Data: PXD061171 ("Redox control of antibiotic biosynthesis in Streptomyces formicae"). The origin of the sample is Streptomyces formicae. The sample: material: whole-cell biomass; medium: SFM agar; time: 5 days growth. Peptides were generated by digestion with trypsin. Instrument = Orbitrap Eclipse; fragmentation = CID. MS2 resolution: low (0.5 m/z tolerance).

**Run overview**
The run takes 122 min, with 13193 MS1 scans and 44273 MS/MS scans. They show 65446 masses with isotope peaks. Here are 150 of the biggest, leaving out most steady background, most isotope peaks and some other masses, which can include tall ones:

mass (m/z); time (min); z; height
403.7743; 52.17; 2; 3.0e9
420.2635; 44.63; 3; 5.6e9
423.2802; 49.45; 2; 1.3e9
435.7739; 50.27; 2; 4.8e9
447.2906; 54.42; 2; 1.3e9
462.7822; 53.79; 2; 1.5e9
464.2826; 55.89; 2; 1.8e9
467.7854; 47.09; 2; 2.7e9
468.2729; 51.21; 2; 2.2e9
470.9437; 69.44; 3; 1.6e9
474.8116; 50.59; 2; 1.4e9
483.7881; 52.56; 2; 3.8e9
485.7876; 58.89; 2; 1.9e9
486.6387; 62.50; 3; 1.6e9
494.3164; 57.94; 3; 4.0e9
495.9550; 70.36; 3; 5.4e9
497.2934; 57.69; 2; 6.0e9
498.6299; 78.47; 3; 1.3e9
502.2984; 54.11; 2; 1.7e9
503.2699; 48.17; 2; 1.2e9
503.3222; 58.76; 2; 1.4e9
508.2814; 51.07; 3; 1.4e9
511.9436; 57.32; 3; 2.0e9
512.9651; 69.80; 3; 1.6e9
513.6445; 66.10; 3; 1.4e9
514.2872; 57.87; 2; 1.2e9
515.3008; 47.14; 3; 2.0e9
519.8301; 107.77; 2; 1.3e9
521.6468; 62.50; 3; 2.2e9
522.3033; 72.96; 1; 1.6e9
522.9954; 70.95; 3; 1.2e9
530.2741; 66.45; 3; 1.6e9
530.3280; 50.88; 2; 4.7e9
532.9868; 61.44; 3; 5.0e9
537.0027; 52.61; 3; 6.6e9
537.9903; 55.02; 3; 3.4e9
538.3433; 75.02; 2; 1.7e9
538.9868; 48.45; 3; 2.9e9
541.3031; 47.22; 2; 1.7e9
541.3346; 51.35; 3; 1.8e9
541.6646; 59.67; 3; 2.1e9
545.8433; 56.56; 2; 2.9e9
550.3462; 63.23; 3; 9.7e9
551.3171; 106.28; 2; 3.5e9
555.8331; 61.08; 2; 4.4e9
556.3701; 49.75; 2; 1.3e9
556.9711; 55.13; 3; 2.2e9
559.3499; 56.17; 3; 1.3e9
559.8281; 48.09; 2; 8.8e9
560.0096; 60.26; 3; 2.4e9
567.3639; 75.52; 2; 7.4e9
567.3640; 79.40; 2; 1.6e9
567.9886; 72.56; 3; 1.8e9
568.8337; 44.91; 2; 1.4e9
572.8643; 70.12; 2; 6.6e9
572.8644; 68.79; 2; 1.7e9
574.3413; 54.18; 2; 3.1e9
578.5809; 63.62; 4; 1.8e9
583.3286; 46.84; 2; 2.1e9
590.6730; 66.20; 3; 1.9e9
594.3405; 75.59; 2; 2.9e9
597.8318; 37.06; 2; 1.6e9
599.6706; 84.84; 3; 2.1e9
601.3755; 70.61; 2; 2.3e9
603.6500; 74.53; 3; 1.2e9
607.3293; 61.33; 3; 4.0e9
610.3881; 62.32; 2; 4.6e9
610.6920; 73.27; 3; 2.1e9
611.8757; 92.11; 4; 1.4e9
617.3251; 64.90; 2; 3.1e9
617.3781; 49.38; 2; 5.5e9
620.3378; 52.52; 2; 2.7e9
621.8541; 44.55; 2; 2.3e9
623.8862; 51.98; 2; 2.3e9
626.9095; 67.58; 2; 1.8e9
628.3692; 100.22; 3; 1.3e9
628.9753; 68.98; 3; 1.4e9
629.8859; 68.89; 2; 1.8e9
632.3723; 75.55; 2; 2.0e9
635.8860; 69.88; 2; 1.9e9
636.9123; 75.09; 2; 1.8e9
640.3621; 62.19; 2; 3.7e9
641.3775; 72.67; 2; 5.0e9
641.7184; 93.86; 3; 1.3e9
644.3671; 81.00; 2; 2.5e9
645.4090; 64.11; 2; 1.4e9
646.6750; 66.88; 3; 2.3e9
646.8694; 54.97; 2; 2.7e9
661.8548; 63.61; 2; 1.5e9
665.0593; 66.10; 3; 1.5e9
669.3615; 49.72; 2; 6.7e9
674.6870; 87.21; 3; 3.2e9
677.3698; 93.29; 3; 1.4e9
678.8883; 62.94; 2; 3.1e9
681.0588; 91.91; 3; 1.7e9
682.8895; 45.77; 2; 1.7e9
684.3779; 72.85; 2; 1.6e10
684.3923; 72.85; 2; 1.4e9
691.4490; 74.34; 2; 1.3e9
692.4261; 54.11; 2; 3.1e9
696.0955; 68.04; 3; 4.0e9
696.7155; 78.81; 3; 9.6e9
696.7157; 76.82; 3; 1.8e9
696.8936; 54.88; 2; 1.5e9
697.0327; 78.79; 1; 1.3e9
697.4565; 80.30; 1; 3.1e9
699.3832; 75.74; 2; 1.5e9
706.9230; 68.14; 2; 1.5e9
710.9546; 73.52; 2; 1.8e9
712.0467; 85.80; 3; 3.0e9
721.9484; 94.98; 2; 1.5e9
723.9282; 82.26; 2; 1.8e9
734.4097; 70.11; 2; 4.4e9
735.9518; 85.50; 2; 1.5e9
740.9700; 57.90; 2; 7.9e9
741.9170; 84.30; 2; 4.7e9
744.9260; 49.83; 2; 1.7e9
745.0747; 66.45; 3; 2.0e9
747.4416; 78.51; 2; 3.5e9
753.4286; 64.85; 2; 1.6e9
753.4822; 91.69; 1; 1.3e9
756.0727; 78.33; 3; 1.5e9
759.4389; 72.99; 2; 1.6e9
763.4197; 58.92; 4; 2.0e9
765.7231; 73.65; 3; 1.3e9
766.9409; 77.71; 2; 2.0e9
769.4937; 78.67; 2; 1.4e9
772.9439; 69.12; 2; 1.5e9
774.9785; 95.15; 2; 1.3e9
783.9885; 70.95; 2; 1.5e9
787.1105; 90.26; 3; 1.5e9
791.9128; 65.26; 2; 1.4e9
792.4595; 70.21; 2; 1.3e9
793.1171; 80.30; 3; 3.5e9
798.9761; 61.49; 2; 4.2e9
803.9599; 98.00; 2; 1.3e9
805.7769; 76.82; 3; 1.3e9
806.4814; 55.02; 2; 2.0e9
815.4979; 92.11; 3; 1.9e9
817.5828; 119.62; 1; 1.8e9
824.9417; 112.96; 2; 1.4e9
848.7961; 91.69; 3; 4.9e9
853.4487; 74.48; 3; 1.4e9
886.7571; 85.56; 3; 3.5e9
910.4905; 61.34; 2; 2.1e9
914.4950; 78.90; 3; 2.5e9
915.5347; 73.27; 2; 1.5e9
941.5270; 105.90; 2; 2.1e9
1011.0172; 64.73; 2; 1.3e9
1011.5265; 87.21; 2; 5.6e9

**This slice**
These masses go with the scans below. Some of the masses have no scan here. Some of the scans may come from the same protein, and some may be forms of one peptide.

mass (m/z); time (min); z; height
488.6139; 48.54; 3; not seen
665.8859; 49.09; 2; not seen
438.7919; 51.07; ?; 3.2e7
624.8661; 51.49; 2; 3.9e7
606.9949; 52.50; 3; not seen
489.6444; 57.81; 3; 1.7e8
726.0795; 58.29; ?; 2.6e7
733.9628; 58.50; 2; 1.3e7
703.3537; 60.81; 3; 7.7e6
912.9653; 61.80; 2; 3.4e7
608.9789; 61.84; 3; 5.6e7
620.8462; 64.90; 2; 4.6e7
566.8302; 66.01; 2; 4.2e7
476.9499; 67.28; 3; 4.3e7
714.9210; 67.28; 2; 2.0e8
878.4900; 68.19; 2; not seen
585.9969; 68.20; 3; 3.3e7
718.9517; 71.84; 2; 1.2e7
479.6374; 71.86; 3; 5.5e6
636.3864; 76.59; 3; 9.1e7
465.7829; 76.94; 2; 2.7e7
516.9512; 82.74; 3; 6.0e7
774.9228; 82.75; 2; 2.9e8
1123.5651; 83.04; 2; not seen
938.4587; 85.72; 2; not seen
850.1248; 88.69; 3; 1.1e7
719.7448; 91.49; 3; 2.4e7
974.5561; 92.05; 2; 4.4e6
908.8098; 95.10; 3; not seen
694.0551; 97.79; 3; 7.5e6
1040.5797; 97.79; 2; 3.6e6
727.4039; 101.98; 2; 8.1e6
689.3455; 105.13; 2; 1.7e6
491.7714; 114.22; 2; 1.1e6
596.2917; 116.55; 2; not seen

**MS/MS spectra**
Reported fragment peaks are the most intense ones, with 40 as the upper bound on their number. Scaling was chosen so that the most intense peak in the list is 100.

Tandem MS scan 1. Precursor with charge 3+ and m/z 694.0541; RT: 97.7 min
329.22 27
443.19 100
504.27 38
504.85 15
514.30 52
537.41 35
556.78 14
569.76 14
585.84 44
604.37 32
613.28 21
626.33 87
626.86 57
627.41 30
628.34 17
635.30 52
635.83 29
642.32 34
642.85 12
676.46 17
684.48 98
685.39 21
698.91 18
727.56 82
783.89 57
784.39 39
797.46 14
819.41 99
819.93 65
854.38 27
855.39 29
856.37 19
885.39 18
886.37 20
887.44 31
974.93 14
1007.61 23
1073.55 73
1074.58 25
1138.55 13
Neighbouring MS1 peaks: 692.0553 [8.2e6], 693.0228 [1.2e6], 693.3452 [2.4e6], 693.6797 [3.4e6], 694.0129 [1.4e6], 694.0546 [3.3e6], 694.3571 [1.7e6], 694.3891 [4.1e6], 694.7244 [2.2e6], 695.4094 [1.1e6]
Putative IDs:
* (tmtpro)-GEIPADWPLIGLANPGR, probability 0.99
What each peak is:
* 329.22 = y3
* 443.19 = y4
* 514.30 = y5
* 627.41 = y6
* 684.48 = y7
* 797.46 = y8
* 1007.61 = y10
* 504.27 = y10^2
* 604.37 = b3
* 887.44 = b6
* 1073.55 = b7
* 585.84 = b8^2
* 642.32 = b9^2
* 698.91 = b10^2
* 727.56 = b11^2
* 783.89 = b12^2
* 819.41 = b13^2
* 685.39 = y7 iso1
* 1074.58 = b7 iso1

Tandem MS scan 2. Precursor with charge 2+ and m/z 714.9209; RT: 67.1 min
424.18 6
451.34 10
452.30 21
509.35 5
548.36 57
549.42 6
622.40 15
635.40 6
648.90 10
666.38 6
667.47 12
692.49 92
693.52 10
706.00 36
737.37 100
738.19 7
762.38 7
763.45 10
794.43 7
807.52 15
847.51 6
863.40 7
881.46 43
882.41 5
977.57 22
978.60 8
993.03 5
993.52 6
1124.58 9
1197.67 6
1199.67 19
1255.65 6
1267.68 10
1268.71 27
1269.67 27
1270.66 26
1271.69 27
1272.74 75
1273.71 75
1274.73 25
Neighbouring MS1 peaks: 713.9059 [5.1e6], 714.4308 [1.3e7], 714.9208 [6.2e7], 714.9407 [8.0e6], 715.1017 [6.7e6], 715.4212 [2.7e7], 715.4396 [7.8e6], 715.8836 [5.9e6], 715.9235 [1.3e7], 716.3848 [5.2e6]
Putative IDs:
* (tmtpro)-VTMTGSPK(tmtpro), probability 0.45
What each peak is:
* 451.34 = y1
* 548.36 = y2
* 635.40 = y3
* 692.49 = y4
* 737.37 = b4
* 794.43 = b5
* 881.46 = b6
* 863.40 = b6-18
* 706.00 = precursor-18^2
* 549.42 = y2 iso1
* 693.52 = y4 iso1
* 738.19 = b4 iso1
* 882.41 = b6 iso1

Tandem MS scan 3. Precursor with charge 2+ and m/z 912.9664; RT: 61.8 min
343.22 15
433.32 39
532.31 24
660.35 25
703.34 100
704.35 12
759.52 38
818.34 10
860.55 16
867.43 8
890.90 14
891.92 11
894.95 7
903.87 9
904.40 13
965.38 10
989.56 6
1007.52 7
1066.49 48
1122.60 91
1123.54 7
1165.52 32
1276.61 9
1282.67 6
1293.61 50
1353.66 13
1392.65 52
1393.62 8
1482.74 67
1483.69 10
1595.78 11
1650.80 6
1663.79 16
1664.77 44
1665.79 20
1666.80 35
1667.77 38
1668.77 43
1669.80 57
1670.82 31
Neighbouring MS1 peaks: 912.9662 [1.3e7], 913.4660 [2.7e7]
Putative IDs:
* (tmtpro)-QVQVTFDC(cam)AEPAR, probability 0.99
What each peak is:
* 343.22 = y3
* 703.34 = y6
* 818.34 = y7
* 965.38 = y8
* 1066.49 = y9
* 1165.52 = y10
* 1293.61 = y11
* 1392.65 = y12
* 433.32 = b1
* 532.31 = b2
* 660.35 = b3
* 759.52 = b4
* 860.55 = b5
* 1007.52 = b6
* 1122.60 = b7
* 1282.67 = b8
* 1353.66 = b9
* 1482.74 = b10
* 1650.80 = b12
* 1276.61 = y11-17
* 989.56 = b6-18
* 903.87 = precursor-18^2
* 704.35 = y6 iso1
* 1123.54 = b7 iso1
* 1393.62 = y12 iso1
* 1483.69 = b10 iso1

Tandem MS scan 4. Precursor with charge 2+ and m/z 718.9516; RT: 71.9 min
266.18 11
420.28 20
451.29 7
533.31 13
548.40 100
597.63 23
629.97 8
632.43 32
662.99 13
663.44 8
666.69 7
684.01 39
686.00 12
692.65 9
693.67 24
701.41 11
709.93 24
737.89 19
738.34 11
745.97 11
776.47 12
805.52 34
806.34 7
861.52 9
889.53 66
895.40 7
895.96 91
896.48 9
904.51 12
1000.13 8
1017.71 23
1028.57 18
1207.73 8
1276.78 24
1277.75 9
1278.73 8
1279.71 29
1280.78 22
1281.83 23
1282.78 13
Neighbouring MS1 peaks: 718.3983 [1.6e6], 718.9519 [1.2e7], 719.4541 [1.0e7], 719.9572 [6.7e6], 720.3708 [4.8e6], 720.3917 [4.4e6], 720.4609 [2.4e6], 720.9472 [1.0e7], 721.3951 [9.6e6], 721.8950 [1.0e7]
Putative IDs:
* (tmtpro)-DLVSGLPK(tmtpro), probability 0.99
What each peak is:
* 451.29 = y1
* 548.40 = y2
* 805.52 = y5
* 904.51 = y6
* 1017.71 = y7
* 420.28 = b1
* 533.31 = b2
* 632.43 = b3
* 776.47 = b5
* 889.53 = b6
* 701.41 = b4-18
* 861.52 = a6
* 709.93 = precursor-18^2
* 806.34 = y5 iso1

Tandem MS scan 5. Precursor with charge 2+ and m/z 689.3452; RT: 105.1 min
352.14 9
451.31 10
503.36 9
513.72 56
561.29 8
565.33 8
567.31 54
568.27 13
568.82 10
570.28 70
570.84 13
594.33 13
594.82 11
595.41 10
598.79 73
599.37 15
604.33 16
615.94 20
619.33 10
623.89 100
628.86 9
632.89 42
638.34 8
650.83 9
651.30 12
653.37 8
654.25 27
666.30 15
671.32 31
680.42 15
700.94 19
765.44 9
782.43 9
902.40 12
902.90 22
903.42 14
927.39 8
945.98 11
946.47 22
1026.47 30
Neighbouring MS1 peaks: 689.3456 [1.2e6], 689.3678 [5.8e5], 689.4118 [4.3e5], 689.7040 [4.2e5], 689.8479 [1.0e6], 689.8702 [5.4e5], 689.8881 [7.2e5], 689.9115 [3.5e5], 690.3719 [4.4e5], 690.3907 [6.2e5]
Putative IDs:
* (tmtpro)-FWC(cam)EVLGY, probability 0.55
What each peak is:
* 352.14 = y3
* 451.31 = y4
* 638.34 = b2
* 927.39 = b4
* 1026.47 = b5
* 680.42 = precursor-18^2

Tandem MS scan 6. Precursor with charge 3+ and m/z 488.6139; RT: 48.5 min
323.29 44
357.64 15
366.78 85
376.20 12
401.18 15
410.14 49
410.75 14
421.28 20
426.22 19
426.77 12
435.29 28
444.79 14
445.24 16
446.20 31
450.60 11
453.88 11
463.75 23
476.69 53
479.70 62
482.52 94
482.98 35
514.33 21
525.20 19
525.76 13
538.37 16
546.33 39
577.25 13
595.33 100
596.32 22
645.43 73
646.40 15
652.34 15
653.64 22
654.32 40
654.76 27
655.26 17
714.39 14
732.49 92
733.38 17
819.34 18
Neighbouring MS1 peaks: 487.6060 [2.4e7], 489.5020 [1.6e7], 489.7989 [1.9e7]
Putative IDs:
* (tmtpro)-ALGVSHGTVYR, probability 0.99
What each peak is:
* 538.37 = y4
* 595.33 = y5
* 819.34 = y7
* 410.14 = y7^2
* 376.20 = b1
* 546.33 = b3
* 732.49 = b5
* 435.29 = b6^2
* 463.75 = b7^2
* 514.33 = b8^2
* 426.22 = b6-18^2
* 366.78 = y6^2 or b5^2
* 645.43 = b4 or b10^2
* 714.39 = y6-18 or b5-18
* 482.52 = precursor-18^3
* 596.32 = y5 iso1
* 733.38 = b5 iso1

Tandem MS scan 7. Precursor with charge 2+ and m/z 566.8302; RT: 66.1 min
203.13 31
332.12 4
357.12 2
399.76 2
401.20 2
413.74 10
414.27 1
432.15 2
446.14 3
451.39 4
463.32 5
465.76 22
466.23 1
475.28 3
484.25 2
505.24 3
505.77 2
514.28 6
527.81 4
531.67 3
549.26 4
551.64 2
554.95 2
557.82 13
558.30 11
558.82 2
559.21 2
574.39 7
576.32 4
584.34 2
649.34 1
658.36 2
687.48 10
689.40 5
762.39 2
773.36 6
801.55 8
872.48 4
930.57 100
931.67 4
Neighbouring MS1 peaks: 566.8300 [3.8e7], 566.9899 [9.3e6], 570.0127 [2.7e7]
Putative IDs:
* (tmtpro)-GIVLNEPS, probability 0.99
What each peak is:
* 203.13 = y2
* 332.12 = y3
* 446.14 = y4
* 475.28 = b2
* 574.39 = b3
* 687.48 = b4
* 801.55 = b5
* 930.57 = b6
* 557.82 = precursor-18^2
* 931.67 = b6 iso1

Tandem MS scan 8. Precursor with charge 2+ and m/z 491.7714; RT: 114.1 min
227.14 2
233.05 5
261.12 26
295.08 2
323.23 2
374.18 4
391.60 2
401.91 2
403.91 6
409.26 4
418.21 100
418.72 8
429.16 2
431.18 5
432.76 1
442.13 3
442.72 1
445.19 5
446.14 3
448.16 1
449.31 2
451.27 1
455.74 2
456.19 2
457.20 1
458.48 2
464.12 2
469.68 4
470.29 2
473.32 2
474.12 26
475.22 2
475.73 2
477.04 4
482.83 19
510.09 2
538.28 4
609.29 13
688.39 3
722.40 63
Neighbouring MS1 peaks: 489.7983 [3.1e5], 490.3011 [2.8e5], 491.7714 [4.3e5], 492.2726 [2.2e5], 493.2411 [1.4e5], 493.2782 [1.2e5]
Putative IDs: no reliable match

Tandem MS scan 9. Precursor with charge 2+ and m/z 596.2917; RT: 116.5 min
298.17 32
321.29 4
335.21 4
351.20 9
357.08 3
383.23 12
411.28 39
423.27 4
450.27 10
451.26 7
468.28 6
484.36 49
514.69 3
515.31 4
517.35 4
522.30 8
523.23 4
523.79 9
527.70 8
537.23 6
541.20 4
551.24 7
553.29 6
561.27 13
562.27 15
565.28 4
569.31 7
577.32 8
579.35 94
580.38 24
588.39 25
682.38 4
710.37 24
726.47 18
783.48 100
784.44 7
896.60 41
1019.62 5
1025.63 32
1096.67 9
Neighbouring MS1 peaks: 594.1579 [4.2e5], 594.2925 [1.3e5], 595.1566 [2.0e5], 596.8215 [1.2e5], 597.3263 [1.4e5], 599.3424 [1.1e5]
Putative IDs: unassigned

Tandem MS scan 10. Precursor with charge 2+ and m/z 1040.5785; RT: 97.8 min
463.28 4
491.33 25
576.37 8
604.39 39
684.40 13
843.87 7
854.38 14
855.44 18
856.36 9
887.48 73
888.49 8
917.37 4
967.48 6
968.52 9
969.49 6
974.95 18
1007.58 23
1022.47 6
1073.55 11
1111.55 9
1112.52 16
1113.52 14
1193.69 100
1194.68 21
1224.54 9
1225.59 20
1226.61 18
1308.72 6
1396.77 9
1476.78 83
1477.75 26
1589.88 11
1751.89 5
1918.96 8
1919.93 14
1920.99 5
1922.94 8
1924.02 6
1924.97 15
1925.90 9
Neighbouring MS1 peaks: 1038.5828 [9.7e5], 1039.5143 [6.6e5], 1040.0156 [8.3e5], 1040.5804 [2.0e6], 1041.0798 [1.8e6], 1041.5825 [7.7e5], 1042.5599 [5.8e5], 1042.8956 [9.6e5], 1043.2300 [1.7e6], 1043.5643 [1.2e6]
The same neutral mass as scan 1, in a different charge state and at about the same time. Shared peaks include that scan's b3, b6, b7, y7 and y10.
Putative IDs:
* (tmtpro)-GEIPADWPLIGLANPGR, probability 0.90
What each peak is:
* 684.40 = y7
* 1007.58 = y10
* 1193.69 = y11
* 1308.72 = y12
* 1476.78 = y14
* 1589.88 = y15
* 491.33 = b2
* 604.39 = b3
* 887.48 = b6
* 1073.55 = b7
* 1396.77 = b10
* 1751.89 = b14
* 463.28 = a2
* 576.37 = a3
* 888.49 = b6 iso1
* 1194.68 = y11 iso1
* 1477.75 = y14 iso1

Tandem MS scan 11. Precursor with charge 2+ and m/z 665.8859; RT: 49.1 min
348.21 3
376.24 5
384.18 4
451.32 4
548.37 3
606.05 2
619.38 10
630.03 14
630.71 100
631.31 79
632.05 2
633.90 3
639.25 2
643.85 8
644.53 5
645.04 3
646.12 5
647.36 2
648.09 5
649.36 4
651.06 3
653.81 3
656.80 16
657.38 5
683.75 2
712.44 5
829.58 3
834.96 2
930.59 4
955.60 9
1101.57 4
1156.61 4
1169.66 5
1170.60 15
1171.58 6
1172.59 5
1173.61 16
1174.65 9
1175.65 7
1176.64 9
Putative IDs:
* (tmtpro)-ATAAPLTPER, probability 0.90
What each peak is:
* 712.44 = y6
* 955.60 = y9
* 376.24 = b1
* 548.37 = b3
* 619.38 = b4
* 829.58 = b6
* 930.59 = b7
* 1156.61 = b9
* 384.18 = y3-17
* 656.80 = precursor-18^2

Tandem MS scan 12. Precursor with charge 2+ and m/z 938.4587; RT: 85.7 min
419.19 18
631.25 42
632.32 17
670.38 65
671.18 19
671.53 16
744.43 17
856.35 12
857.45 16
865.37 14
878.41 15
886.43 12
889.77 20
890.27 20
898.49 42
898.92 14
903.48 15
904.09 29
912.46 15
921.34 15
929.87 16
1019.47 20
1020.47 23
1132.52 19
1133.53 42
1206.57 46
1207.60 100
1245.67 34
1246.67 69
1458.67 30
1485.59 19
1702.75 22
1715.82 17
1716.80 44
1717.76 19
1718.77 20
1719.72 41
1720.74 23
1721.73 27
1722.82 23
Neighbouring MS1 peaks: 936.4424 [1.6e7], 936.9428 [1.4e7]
Putative IDs:
* (tmtpro)-SYDWYLLPDEDR, probability 0.99
What each peak is:
* 419.19 = y3
* 631.25 = y5
* 744.43 = y6
* 857.45 = y7
* 1020.47 = y8
* 1206.57 = y9
* 670.38 = b3
* 856.35 = b4
* 1019.47 = b5
* 1132.52 = b6
* 1245.67 = b7
* 632.32 = y5 iso1
* 671.18 = b3 iso1

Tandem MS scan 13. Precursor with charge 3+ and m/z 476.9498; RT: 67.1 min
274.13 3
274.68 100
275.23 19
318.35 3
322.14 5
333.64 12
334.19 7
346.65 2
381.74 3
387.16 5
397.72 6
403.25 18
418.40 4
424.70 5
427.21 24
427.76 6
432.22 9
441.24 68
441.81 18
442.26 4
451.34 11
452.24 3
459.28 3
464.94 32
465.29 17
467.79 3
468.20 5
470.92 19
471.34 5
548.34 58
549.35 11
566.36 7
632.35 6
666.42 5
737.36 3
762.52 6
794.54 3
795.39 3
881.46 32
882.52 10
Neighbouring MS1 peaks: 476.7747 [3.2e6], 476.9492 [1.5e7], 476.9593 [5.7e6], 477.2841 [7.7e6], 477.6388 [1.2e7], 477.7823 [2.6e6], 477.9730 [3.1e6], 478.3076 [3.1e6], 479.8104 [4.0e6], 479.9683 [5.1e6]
Putative IDs:
* (tmtpro)-VTMTGSPK(tmtpro), probability 0.75
What each peak is:
* 451.34 = y1
* 548.34 = y2
* 274.68 = y2^2
* 318.35 = y3^2
* 346.65 = y4^2
* 737.36 = b4
* 794.54 = b5
* 881.46 = b6
* 441.24 = b6^2
* 432.22 = b6-18^2
* 470.92 = precursor-18^3
* 452.24 = y1 iso1
* 549.35 = y2 iso1
* 882.52 = b6 iso1

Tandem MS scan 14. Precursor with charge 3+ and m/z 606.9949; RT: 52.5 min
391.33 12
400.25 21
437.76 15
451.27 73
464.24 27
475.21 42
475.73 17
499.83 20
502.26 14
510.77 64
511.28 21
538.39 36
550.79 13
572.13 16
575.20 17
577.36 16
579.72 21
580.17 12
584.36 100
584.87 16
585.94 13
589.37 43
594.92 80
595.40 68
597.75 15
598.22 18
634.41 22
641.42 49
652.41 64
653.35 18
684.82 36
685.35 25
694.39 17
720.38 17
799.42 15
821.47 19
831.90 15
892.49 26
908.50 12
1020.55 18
Putative IDs:
* (tmtpro)-IC(cam)AATAGAM(ox)GGSK(tmtpro), probability 0.99
What each peak is:
* 451.27 = y1
* 538.39 = y2
* 595.40 = y3
* 652.41 = y4
* 799.42 = y5
* 400.25 = y5^2
* 464.24 = y7^2
* 499.83 = y8^2
* 550.79 = y9^2
* 720.38 = b4
* 821.47 = b5
* 892.49 = b6
* 475.21 = b7^2
* 1020.55 = b8
* 510.77 = b8^2
* 584.36 = b9^2
* 641.42 = b11^2
* 684.82 = b12^2
* 634.41 = y4-18
* 437.76 = b6-18^2
* 653.35 = y4 iso1

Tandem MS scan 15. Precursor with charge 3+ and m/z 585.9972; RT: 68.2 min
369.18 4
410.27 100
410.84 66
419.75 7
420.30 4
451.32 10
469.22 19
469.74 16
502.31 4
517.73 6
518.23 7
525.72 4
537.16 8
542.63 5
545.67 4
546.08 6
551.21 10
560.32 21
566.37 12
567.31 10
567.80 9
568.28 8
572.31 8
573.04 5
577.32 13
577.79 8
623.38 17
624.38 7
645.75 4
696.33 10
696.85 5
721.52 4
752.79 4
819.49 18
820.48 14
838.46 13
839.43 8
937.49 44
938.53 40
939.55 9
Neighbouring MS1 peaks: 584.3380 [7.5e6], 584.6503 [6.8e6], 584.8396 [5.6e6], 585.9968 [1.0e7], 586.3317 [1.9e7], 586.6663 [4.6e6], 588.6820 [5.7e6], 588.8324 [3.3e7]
Putative IDs:
* (tmtpro)-FAAEDVPVGDK(tmtpro), probability 0.99
What each peak is:
* 451.32 = y1
* 566.37 = y2
* 623.38 = y3
* 819.49 = y5
* 410.27 = y5^2
* 838.46 = b5
* 419.75 = b5^2
* 937.49 = b6
* 469.22 = b6^2
* 567.80 = b8^2
* 624.38 = y3 iso1
* 839.43 = b5 iso1

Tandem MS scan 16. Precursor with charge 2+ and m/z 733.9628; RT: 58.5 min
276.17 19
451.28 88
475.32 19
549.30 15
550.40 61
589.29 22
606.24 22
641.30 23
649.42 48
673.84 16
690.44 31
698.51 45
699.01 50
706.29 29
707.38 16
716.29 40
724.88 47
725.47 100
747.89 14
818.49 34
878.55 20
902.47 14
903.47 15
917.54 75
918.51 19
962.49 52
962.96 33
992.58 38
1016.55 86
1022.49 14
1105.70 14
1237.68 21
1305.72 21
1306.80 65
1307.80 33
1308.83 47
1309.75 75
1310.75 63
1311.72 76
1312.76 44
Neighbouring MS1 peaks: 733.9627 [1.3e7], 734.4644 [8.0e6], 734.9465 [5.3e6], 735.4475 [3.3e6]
Putative IDs:
* (tmtpro)-GINTQVVK(tmtpro), probability 0.99
What each peak is:
* 451.28 = y1
* 550.40 = y2
* 649.42 = y3
* 878.55 = y5
* 992.58 = y6
* 1105.70 = y7
* 475.32 = b2
* 589.29 = b3
* 690.44 = b4
* 818.49 = b5
* 917.54 = b6
* 1016.55 = b7
* 724.88 = precursor-18^2
* 918.51 = b6 iso1

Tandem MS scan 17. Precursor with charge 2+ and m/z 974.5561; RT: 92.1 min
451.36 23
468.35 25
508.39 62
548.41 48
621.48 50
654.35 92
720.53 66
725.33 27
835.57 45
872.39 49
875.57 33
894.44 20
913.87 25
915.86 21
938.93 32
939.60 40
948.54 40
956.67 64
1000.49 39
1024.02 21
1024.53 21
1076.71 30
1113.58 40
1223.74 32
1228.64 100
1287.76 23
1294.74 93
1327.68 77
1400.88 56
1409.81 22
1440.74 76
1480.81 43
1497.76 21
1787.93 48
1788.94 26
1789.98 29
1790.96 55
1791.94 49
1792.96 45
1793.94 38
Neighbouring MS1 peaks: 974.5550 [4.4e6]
Putative IDs:
* (tmtpro)-YADAFQLDVLGK(tmtpro), probability 0.99
What each peak is:
* 451.36 = y1
* 508.39 = y2
* 621.48 = y3
* 720.53 = y4
* 835.57 = y5
* 948.54 = y6
* 1076.71 = y7
* 1223.74 = y8
* 1294.74 = y9
* 1409.81 = y10
* 1480.81 = y11
* 468.35 = b1
* 654.35 = b3
* 725.33 = b4
* 872.39 = b5
* 1000.49 = b6
* 1113.58 = b7
* 1228.64 = b8
* 1327.68 = b9
* 1440.74 = b10
* 1497.76 = b11

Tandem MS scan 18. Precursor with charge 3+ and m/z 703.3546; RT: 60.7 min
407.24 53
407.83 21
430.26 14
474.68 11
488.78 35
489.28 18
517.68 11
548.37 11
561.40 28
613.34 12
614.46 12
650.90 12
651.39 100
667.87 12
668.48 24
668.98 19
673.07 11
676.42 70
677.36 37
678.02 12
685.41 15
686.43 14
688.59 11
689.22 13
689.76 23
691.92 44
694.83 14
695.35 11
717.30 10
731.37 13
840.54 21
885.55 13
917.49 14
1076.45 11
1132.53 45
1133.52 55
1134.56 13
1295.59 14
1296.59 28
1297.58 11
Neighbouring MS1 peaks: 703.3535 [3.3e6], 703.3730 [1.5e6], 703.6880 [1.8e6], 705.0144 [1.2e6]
Putative IDs:
* (tmtpro)-TAAQHYGGTADWDAIAR, probability 0.99
What each peak is:
* 430.26 = y4
* 731.37 = y6
* 917.49 = y8
* 1132.53 = y11
* 1295.59 = y12
* 717.30 = y13^2
* 548.37 = b3
* 676.42 = b4
* 407.24 = b5^2
* 488.78 = b6^2
* 689.76 = b11^2
* 677.36 = b4 iso1

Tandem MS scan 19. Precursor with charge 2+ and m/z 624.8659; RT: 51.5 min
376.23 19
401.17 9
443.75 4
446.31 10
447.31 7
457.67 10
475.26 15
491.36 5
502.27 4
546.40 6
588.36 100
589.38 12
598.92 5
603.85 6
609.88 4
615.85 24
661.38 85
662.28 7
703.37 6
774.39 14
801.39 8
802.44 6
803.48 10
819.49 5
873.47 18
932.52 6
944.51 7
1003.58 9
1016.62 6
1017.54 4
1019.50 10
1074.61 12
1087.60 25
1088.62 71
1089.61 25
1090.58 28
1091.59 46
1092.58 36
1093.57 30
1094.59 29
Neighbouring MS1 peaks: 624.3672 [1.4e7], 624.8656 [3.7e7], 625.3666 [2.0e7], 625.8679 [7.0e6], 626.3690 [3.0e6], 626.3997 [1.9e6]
Putative IDs:
* (tmtpro)-AVADASLAAR, probability 0.99
What each peak is:
* 588.36 = y6
* 703.37 = y7
* 774.39 = y8
* 873.47 = y9
* 376.23 = b1
* 475.26 = b2
* 546.40 = b3
* 661.38 = b4
* 819.49 = b6
* 932.52 = b7
* 1003.58 = b8
* 1074.61 = b9
* 801.39 = b6-18
* 615.85 = precursor-18^2
* 589.38 = y6 iso1
* 662.28 = b4 iso1

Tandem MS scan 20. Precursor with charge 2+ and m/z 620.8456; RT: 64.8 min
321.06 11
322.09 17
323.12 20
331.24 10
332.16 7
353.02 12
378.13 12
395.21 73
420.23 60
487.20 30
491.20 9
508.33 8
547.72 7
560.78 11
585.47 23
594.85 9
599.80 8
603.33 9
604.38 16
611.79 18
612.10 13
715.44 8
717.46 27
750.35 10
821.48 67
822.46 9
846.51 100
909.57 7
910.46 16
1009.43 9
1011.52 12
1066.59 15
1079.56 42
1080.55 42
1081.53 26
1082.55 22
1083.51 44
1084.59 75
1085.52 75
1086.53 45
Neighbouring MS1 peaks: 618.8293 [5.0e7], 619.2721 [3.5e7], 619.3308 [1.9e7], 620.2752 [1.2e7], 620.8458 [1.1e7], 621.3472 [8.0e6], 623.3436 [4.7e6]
Putative IDs:
* (tmtpro)-DALLEYGR, probability 0.99
What each peak is:
* 395.21 = y3
* 750.35 = y6
* 821.48 = y7
* 420.23 = b1
* 491.20 = b2
* 604.38 = b3
* 717.46 = b4
* 846.51 = b5
* 1009.43 = b6
* 1066.59 = b7
* 378.13 = y3-17
* 611.79 = precursor-18^2
* 822.46 = y7 iso1

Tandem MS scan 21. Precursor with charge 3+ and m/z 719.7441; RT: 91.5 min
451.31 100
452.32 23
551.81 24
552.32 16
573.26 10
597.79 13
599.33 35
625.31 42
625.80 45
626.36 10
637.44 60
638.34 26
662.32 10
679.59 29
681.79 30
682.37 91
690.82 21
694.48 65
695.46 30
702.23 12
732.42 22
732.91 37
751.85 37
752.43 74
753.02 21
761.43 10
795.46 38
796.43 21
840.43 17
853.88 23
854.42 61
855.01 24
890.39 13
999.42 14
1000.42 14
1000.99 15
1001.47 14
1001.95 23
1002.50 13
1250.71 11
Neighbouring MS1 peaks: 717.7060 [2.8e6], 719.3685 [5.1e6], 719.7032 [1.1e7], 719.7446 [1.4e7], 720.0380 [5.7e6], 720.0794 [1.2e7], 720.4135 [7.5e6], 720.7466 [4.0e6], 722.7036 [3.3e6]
Putative IDs:
* (tmtpro)-EILQQEGFITGWK(tmtpro), probability 0.90
What each peak is:
* 451.31 = y1
* 637.44 = y2
* 694.48 = y3
* 795.46 = y4
* 551.81 = b7^2
* 625.80 = b8^2
* 682.37 = b9^2
* 732.91 = b10^2
* 854.42 = b12^2
* 751.85 = b11-18^2
* 452.32 = y1 iso1
* 638.34 = y2 iso1
* 695.46 = y3 iso1
* 796.43 = y4 iso1

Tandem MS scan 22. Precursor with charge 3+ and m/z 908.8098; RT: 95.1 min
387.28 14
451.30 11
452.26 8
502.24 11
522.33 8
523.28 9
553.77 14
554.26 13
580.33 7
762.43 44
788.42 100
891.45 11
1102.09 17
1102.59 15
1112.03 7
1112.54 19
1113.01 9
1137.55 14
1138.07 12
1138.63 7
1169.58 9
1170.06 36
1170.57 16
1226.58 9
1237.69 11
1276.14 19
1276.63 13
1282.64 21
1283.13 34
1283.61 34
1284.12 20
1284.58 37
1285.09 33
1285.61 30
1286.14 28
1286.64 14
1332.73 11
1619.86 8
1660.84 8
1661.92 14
Putative IDs:
* (tmtpro)-FAPAAVELVTAEDFEGRDDLVR, probability 0.90
What each peak is:
* 387.28 = y3
* 502.24 = y4
* 553.77 = y9^2
* 451.30 = y11^3
* 1137.55 = y21^2
* 523.28 = b2
* 762.43 = b5
* 1112.54 = b18^2
* 1170.06 = b19^2
* 1226.58 = b20^2
* 1276.14 = b21^2

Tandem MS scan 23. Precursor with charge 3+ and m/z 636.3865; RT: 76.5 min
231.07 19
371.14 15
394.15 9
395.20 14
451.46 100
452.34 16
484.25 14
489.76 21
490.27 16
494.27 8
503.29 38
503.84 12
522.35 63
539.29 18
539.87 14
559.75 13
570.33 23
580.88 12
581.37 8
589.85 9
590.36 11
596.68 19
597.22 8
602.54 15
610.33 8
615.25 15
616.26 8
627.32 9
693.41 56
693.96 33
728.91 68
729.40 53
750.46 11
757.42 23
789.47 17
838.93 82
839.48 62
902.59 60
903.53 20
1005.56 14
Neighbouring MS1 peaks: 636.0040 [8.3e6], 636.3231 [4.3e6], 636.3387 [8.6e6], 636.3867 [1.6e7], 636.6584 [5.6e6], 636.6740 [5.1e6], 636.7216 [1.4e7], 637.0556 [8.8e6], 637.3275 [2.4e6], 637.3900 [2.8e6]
Putative IDs:
* (tmtpro)-SANVILPSADLAK(tmtpro), probability 0.99
What each peak is:
* 451.46 = y1
* 522.35 = y2
* 750.46 = y4
* 1005.56 = y7
* 503.29 = y7^2
* 559.75 = y8^2
* 789.47 = b5
* 395.20 = b5^2
* 902.59 = b6
* 693.41 = b11^2
* 728.91 = b12^2
* 494.27 = y7-18^2
* 570.33 = b9-18^2
* 452.34 = y1 iso1
* 903.53 = b6 iso1

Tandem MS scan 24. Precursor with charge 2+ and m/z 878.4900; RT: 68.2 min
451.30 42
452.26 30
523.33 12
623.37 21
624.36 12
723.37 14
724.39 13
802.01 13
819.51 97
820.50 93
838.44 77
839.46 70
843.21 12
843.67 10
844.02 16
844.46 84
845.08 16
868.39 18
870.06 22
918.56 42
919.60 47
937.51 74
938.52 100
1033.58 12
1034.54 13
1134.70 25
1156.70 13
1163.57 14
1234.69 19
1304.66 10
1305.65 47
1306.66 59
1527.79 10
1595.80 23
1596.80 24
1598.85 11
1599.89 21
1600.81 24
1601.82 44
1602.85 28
Same neutral mass as scan 15, at another charge and at about the same time. Recurring here: scan 15's b5, b6, y1, y3 and y5.
Putative IDs:
* (tmtpro)-FAAEDVPVGDK(tmtpro), probability 0.99
What each peak is:
* 451.30 = y1
* 623.37 = y3
* 819.51 = y5
* 918.56 = y6
* 1033.58 = y7
* 1304.66 = y10
* 523.33 = b2
* 723.37 = b4
* 838.44 = b5
* 937.51 = b6
* 1034.54 = b7
* 1305.65 = b10

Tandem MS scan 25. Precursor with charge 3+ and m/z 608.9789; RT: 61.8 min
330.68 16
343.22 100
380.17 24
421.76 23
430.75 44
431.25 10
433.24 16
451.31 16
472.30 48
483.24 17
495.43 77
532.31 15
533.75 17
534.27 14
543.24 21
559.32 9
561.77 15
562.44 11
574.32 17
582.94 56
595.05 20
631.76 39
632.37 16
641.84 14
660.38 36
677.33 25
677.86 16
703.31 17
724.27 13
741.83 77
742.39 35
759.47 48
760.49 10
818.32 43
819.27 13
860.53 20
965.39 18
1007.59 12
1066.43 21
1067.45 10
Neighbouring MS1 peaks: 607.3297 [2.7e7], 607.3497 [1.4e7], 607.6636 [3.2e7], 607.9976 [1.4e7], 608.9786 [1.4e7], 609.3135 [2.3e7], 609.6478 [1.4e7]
Same neutral mass as scan 3, in a different charge state and at about the same time. Recurring here: that scan's b4, b5, b6, y3, y6, y7, y8 and y9.
Putative IDs:
* (tmtpro)-QVQVTFDC(cam)AEPAR, probability 0.99
What each peak is:
* 343.22 = y3
* 472.30 = y4
* 543.24 = y5
* 703.31 = y6
* 818.32 = y7
* 965.39 = y8
* 483.24 = y8^2
* 1066.43 = y9
* 533.75 = y9^2
* 433.24 = b1
* 532.31 = b2
* 660.38 = b3
* 759.47 = b4
* 860.53 = b5
* 430.75 = b5^2
* 1007.59 = b6
* 561.77 = b7^2
* 641.84 = b8^2
* 677.33 = b9^2
* 741.83 = b10^2
* 574.32 = y10-18^2
* 495.43 = b6-18^2
* 632.37 = a3
* 760.49 = b4 iso1
* 819.27 = y7 iso1
* 1067.45 = y9 iso1

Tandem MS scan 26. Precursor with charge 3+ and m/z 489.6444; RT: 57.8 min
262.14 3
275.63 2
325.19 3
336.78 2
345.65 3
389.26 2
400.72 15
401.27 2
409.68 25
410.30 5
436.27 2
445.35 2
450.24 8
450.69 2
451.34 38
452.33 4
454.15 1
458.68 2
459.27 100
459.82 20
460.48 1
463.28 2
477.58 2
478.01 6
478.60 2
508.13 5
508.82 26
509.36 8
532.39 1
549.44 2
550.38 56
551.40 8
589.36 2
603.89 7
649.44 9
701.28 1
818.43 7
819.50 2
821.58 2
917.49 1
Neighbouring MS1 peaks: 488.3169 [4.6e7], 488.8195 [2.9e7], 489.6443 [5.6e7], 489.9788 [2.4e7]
Same neutral mass as scan 16, at another charge. Recurring here: scan 16's b5, y1, y2 and y3.
Putative IDs:
* (tmtpro)-GINTQVVK(tmtpro), probability 0.75
* (tmtpro)-TVGAGQVVK(tmtpro), probability 0.25
Another sequence also explains some of the peaks.
What each peak is, taking the likeliest candidate:
* 451.34 = y1
* 550.38 = y2
* 649.44 = y3
* 325.19 = y3^2
* 345.65 = b4^2
* 818.43 = b5
* 409.68 = b5^2
* 459.27 = b6^2
* 508.82 = b7^2
* 400.72 = b5-18^2
* 450.24 = b6-18^2
* 452.33 = y1 iso1
* 551.40 = y2 iso1
* 819.50 = b5 iso1

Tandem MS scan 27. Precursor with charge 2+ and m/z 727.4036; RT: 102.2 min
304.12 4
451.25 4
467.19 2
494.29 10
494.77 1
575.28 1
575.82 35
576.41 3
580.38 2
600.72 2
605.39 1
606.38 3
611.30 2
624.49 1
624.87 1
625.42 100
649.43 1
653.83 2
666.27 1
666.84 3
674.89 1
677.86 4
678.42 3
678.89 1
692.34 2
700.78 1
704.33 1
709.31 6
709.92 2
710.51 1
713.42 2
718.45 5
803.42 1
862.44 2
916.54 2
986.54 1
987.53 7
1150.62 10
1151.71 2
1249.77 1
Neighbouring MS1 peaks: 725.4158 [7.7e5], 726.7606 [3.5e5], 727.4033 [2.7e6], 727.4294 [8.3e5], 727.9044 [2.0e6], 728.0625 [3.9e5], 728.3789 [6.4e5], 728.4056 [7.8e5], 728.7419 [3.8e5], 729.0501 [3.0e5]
Putative IDs:
* (tmtpro)-GVGGEVLAYVW, probability 0.90
What each peak is:
* 304.12 = y2
* 467.19 = y3
* 704.33 = b5
* 803.42 = b6
* 916.54 = b7
* 987.53 = b8
* 494.29 = b8^2
* 1150.62 = b9
* 862.44 = y7-17
* 718.45 = precursor-18^2
* 1151.71 = b9 iso1

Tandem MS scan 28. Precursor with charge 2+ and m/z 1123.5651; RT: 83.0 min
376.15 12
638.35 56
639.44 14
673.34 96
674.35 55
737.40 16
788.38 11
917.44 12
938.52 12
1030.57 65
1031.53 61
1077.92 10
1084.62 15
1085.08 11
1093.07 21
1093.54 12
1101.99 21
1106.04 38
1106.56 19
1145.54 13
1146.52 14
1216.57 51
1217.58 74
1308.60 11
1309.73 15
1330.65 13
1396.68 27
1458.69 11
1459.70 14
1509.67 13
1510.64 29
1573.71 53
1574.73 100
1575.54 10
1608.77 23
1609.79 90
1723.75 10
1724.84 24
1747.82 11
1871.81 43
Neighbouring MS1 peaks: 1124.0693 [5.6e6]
Putative IDs:
* (tmtpro)-AFDVNSYDLEDGNLTIR, probability 0.99
What each peak is:
* 673.34 = y6
* 788.38 = y7
* 917.44 = y8
* 1030.57 = y9
* 1145.54 = y10
* 1308.60 = y11
* 1509.67 = y13
* 1608.77 = y14
* 1723.75 = y15
* 376.15 = b1
* 638.35 = b3
* 737.40 = b4
* 938.52 = b6
* 1216.57 = b8
* 1458.69 = b10
* 1573.71 = b11
* 1084.62 = b7-17
* 639.44 = b3 iso1
* 674.35 = y6 iso1

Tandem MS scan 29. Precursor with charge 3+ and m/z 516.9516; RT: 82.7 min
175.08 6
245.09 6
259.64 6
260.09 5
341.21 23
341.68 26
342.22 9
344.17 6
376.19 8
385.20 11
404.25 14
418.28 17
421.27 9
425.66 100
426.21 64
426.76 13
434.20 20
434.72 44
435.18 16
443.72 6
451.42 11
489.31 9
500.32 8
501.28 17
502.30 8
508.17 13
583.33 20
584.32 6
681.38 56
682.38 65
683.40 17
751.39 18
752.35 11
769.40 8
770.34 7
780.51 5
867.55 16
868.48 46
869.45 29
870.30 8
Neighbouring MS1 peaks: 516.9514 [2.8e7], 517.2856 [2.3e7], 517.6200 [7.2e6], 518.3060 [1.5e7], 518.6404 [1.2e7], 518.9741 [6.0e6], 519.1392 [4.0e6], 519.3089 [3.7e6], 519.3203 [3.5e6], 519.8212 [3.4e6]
Putative IDs:
* (tmtpro)-DYVSVYPFVR, probability 0.99
What each peak is:
* 175.08 = y1
* 421.27 = y3
* 259.64 = y4^2
* 681.38 = y5
* 341.21 = y5^2
* 780.51 = y6
* 867.55 = y7
* 434.20 = y7^2
* 583.33 = b2
* 682.38 = b3
* 769.40 = b4
* 385.20 = b4^2
* 868.48 = b5
* 404.25 = y3-17
* 500.32 = y4-18
* 501.28 = y4-17
* 751.39 = b4-18
* 584.32 = b2 iso1
* 683.40 = b3 iso1
* 752.35 = b4-18 iso1
* 869.45 = b5 iso1

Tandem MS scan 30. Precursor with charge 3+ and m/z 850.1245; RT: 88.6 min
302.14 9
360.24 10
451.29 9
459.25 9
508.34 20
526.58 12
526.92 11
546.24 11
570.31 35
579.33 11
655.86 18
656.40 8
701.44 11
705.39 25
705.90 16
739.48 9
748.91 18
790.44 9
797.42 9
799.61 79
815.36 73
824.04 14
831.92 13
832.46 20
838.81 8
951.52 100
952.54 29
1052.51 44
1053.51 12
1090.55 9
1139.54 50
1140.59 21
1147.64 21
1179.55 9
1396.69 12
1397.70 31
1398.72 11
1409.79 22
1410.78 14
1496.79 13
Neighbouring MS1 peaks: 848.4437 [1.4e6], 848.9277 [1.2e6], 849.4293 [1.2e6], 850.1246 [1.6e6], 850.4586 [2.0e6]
Putative IDs:
* (tmtpro)-FTELGVPVYVSPTDC(cam)AGK(tmtpro), probability 0.90
What each peak is:
* 451.29 = y1
* 508.34 = y2
* 579.33 = y3
* 739.48 = y4
* 1052.51 = y7
* 526.92 = y7^2
* 1139.54 = y8
* 570.31 = y8^2
* 701.44 = y10^2
* 799.61 = y12^2
* 951.52 = b6
* 1147.64 = b8
* 655.86 = b9^2
* 1409.79 = b10
* 705.39 = b10^2
* 1496.79 = b11
* 748.91 = b11^2
* 797.42 = b12^2
* 790.44 = y12-18^2
* 952.54 = b6 iso1
* 1053.51 = y7 iso1
* 1140.59 = y8 iso1
* 1410.78 = b10 iso1

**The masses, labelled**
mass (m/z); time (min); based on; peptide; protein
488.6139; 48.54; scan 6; (tmtpro)-ALGVSHGTVYR; Transcriptional regulator, TetR family (A0A291Q772)
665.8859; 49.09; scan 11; (tmtpro)-ATAAPLTPER; Transcriptional regulator, TetR family (A0A291Q772)
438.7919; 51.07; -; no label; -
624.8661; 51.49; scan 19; (tmtpro)-AVADASLAAR; UDP-glucose 4-epimerase (A0A291QL03)
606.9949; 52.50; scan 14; (tmtpro)-IC(cam)AATAGAM(ox)GGSK(tmtpro); proS
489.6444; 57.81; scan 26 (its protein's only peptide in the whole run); (tmtpro)-GINTQVVK(tmtpro) (uncertain); rpmD, if the peptide is right (rests on one peptide)
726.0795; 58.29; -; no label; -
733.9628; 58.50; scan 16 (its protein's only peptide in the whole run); (tmtpro)-GINTQVVK(tmtpro); rpmD (rests on one peptide)
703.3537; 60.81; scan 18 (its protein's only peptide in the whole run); (tmtpro)-TAAQHYGGTADWDAIAR; tRNA-dihydrouridine synthase (A0A291Q7X7) (rests on one peptide)
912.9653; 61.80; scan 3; (tmtpro)-QVQVTFDC(cam)AEPAR; Glyoxalase-like domain-containing protein (A0A291QLR6)
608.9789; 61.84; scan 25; (tmtpro)-QVQVTFDC(cam)AEPAR; Glyoxalase-like domain-containing protein (A0A291QLR6)
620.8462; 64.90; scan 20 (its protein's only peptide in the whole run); (tmtpro)-DALLEYGR; microbial collagenase (A0A291QK79) (rests on one peptide)
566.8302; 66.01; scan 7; (tmtpro)-GIVLNEPS; mreB
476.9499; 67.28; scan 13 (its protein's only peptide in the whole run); (tmtpro)-VTMTGSPK(tmtpro) (uncertain); Uncharacterized protein (A0A291Q5I0), if the peptide is right (rests on one peptide)
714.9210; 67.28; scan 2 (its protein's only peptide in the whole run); (tmtpro)-VTMTGSPK(tmtpro) (only a guess); Uncharacterized protein (A0A291Q5I0), if the peptide is right (rests on one peptide)
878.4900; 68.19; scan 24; (tmtpro)-FAAEDVPVGDK(tmtpro); Putative cytochrome P450 hydroxylase (A0A291QAY8)
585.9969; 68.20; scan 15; (tmtpro)-FAAEDVPVGDK(tmtpro); Putative cytochrome P450 hydroxylase (A0A291QAY8)
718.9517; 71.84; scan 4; (tmtpro)-DLVSGLPK(tmtpro); mreB
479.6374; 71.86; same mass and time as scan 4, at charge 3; (tmtpro)-DLVSGLPK(tmtpro); mreB
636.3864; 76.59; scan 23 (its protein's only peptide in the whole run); (tmtpro)-SANVILPSADLAK(tmtpro); Aldehyde dehydrogenase (A0A291Q520) (rests on one peptide)
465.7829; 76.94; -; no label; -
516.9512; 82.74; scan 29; (tmtpro)-DYVSVYPFVR; chdC
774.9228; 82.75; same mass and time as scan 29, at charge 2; (tmtpro)-DYVSVYPFVR; chdC
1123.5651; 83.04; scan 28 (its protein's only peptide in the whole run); (tmtpro)-AFDVNSYDLEDGNLTIR; Ser/Arg-related nuclear matrix protein (A0A291QFR1) (rests on one peptide)
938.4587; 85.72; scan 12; (tmtpro)-SYDWYLLPDEDR; chdC
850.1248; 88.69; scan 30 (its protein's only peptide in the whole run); (tmtpro)-FTELGVPVYVSPTDC(cam)AGK(tmtpro); ABC transporter (Iron.B12.siderophore.hemin), periplasmic substrate-binding component (A0A291Q6U4) (rests on one peptide)
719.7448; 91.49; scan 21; (tmtpro)-EILQQEGFITGWK(tmtpro); rpsH
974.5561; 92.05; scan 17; (tmtpro)-YADAFQLDVLGK(tmtpro); proS
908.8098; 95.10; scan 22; (tmtpro)-FAPAAVELVTAEDFEGRDDLVR; proS
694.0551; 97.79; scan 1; (tmtpro)-GEIPADWPLIGLANPGR; Putative cytochrome P450 hydroxylase (A0A291QAY8)
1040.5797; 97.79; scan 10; (tmtpro)-GEIPADWPLIGLANPGR; Putative cytochrome P450 hydroxylase (A0A291QAY8)
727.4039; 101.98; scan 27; (tmtpro)-GVGGEVLAYVW; rpsH
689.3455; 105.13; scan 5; (tmtpro)-FWC(cam)EVLGY (uncertain); Glyoxalase-like domain-containing protein (A0A291QLR6), if the peptide is right
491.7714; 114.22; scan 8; no label; -
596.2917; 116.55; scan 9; no label; -

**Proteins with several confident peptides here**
- Scans 1, 10, 15 and 24: 2 peptides of Putative cytochrome P450 hydroxylase (KY5_3596, A0A291QAY8). These scans cover residues 68-84 and 290-300 of its 405 residues.
- Scans 4 and 7: 2 peptides of Cell shape-determining protein MreB (mreB, A0A291Q8E6). These scans cover residues 25-32 and 230-237 of its 339 residues.
- Scans 6 and 11: 2 peptides of Transcriptional regulator, TetR family (KY5_2602, A0A291Q772). These scans cover residues 2-11 and 36-46 of its 194 residues.
- Scans 12 and 29: 2 peptides of Coproheme decarboxylase (chdC, A0A291QIC1). These scans cover residues 136-157 of its 239 residues.
- Scans 14, 17 and 22: 3 peptides of Proline--tRNA ligase (proS, A0A291QGY0). These scans cover residues 198-210, 312-333 and 420-431 of its 564 residues.
- Scans 21 and 27: 2 peptides of Small ribosomal subunit protein uS8 (rpsH, A0ABY3WJI4). These scans cover residues 38-50 and 122-132 of its 132 residues.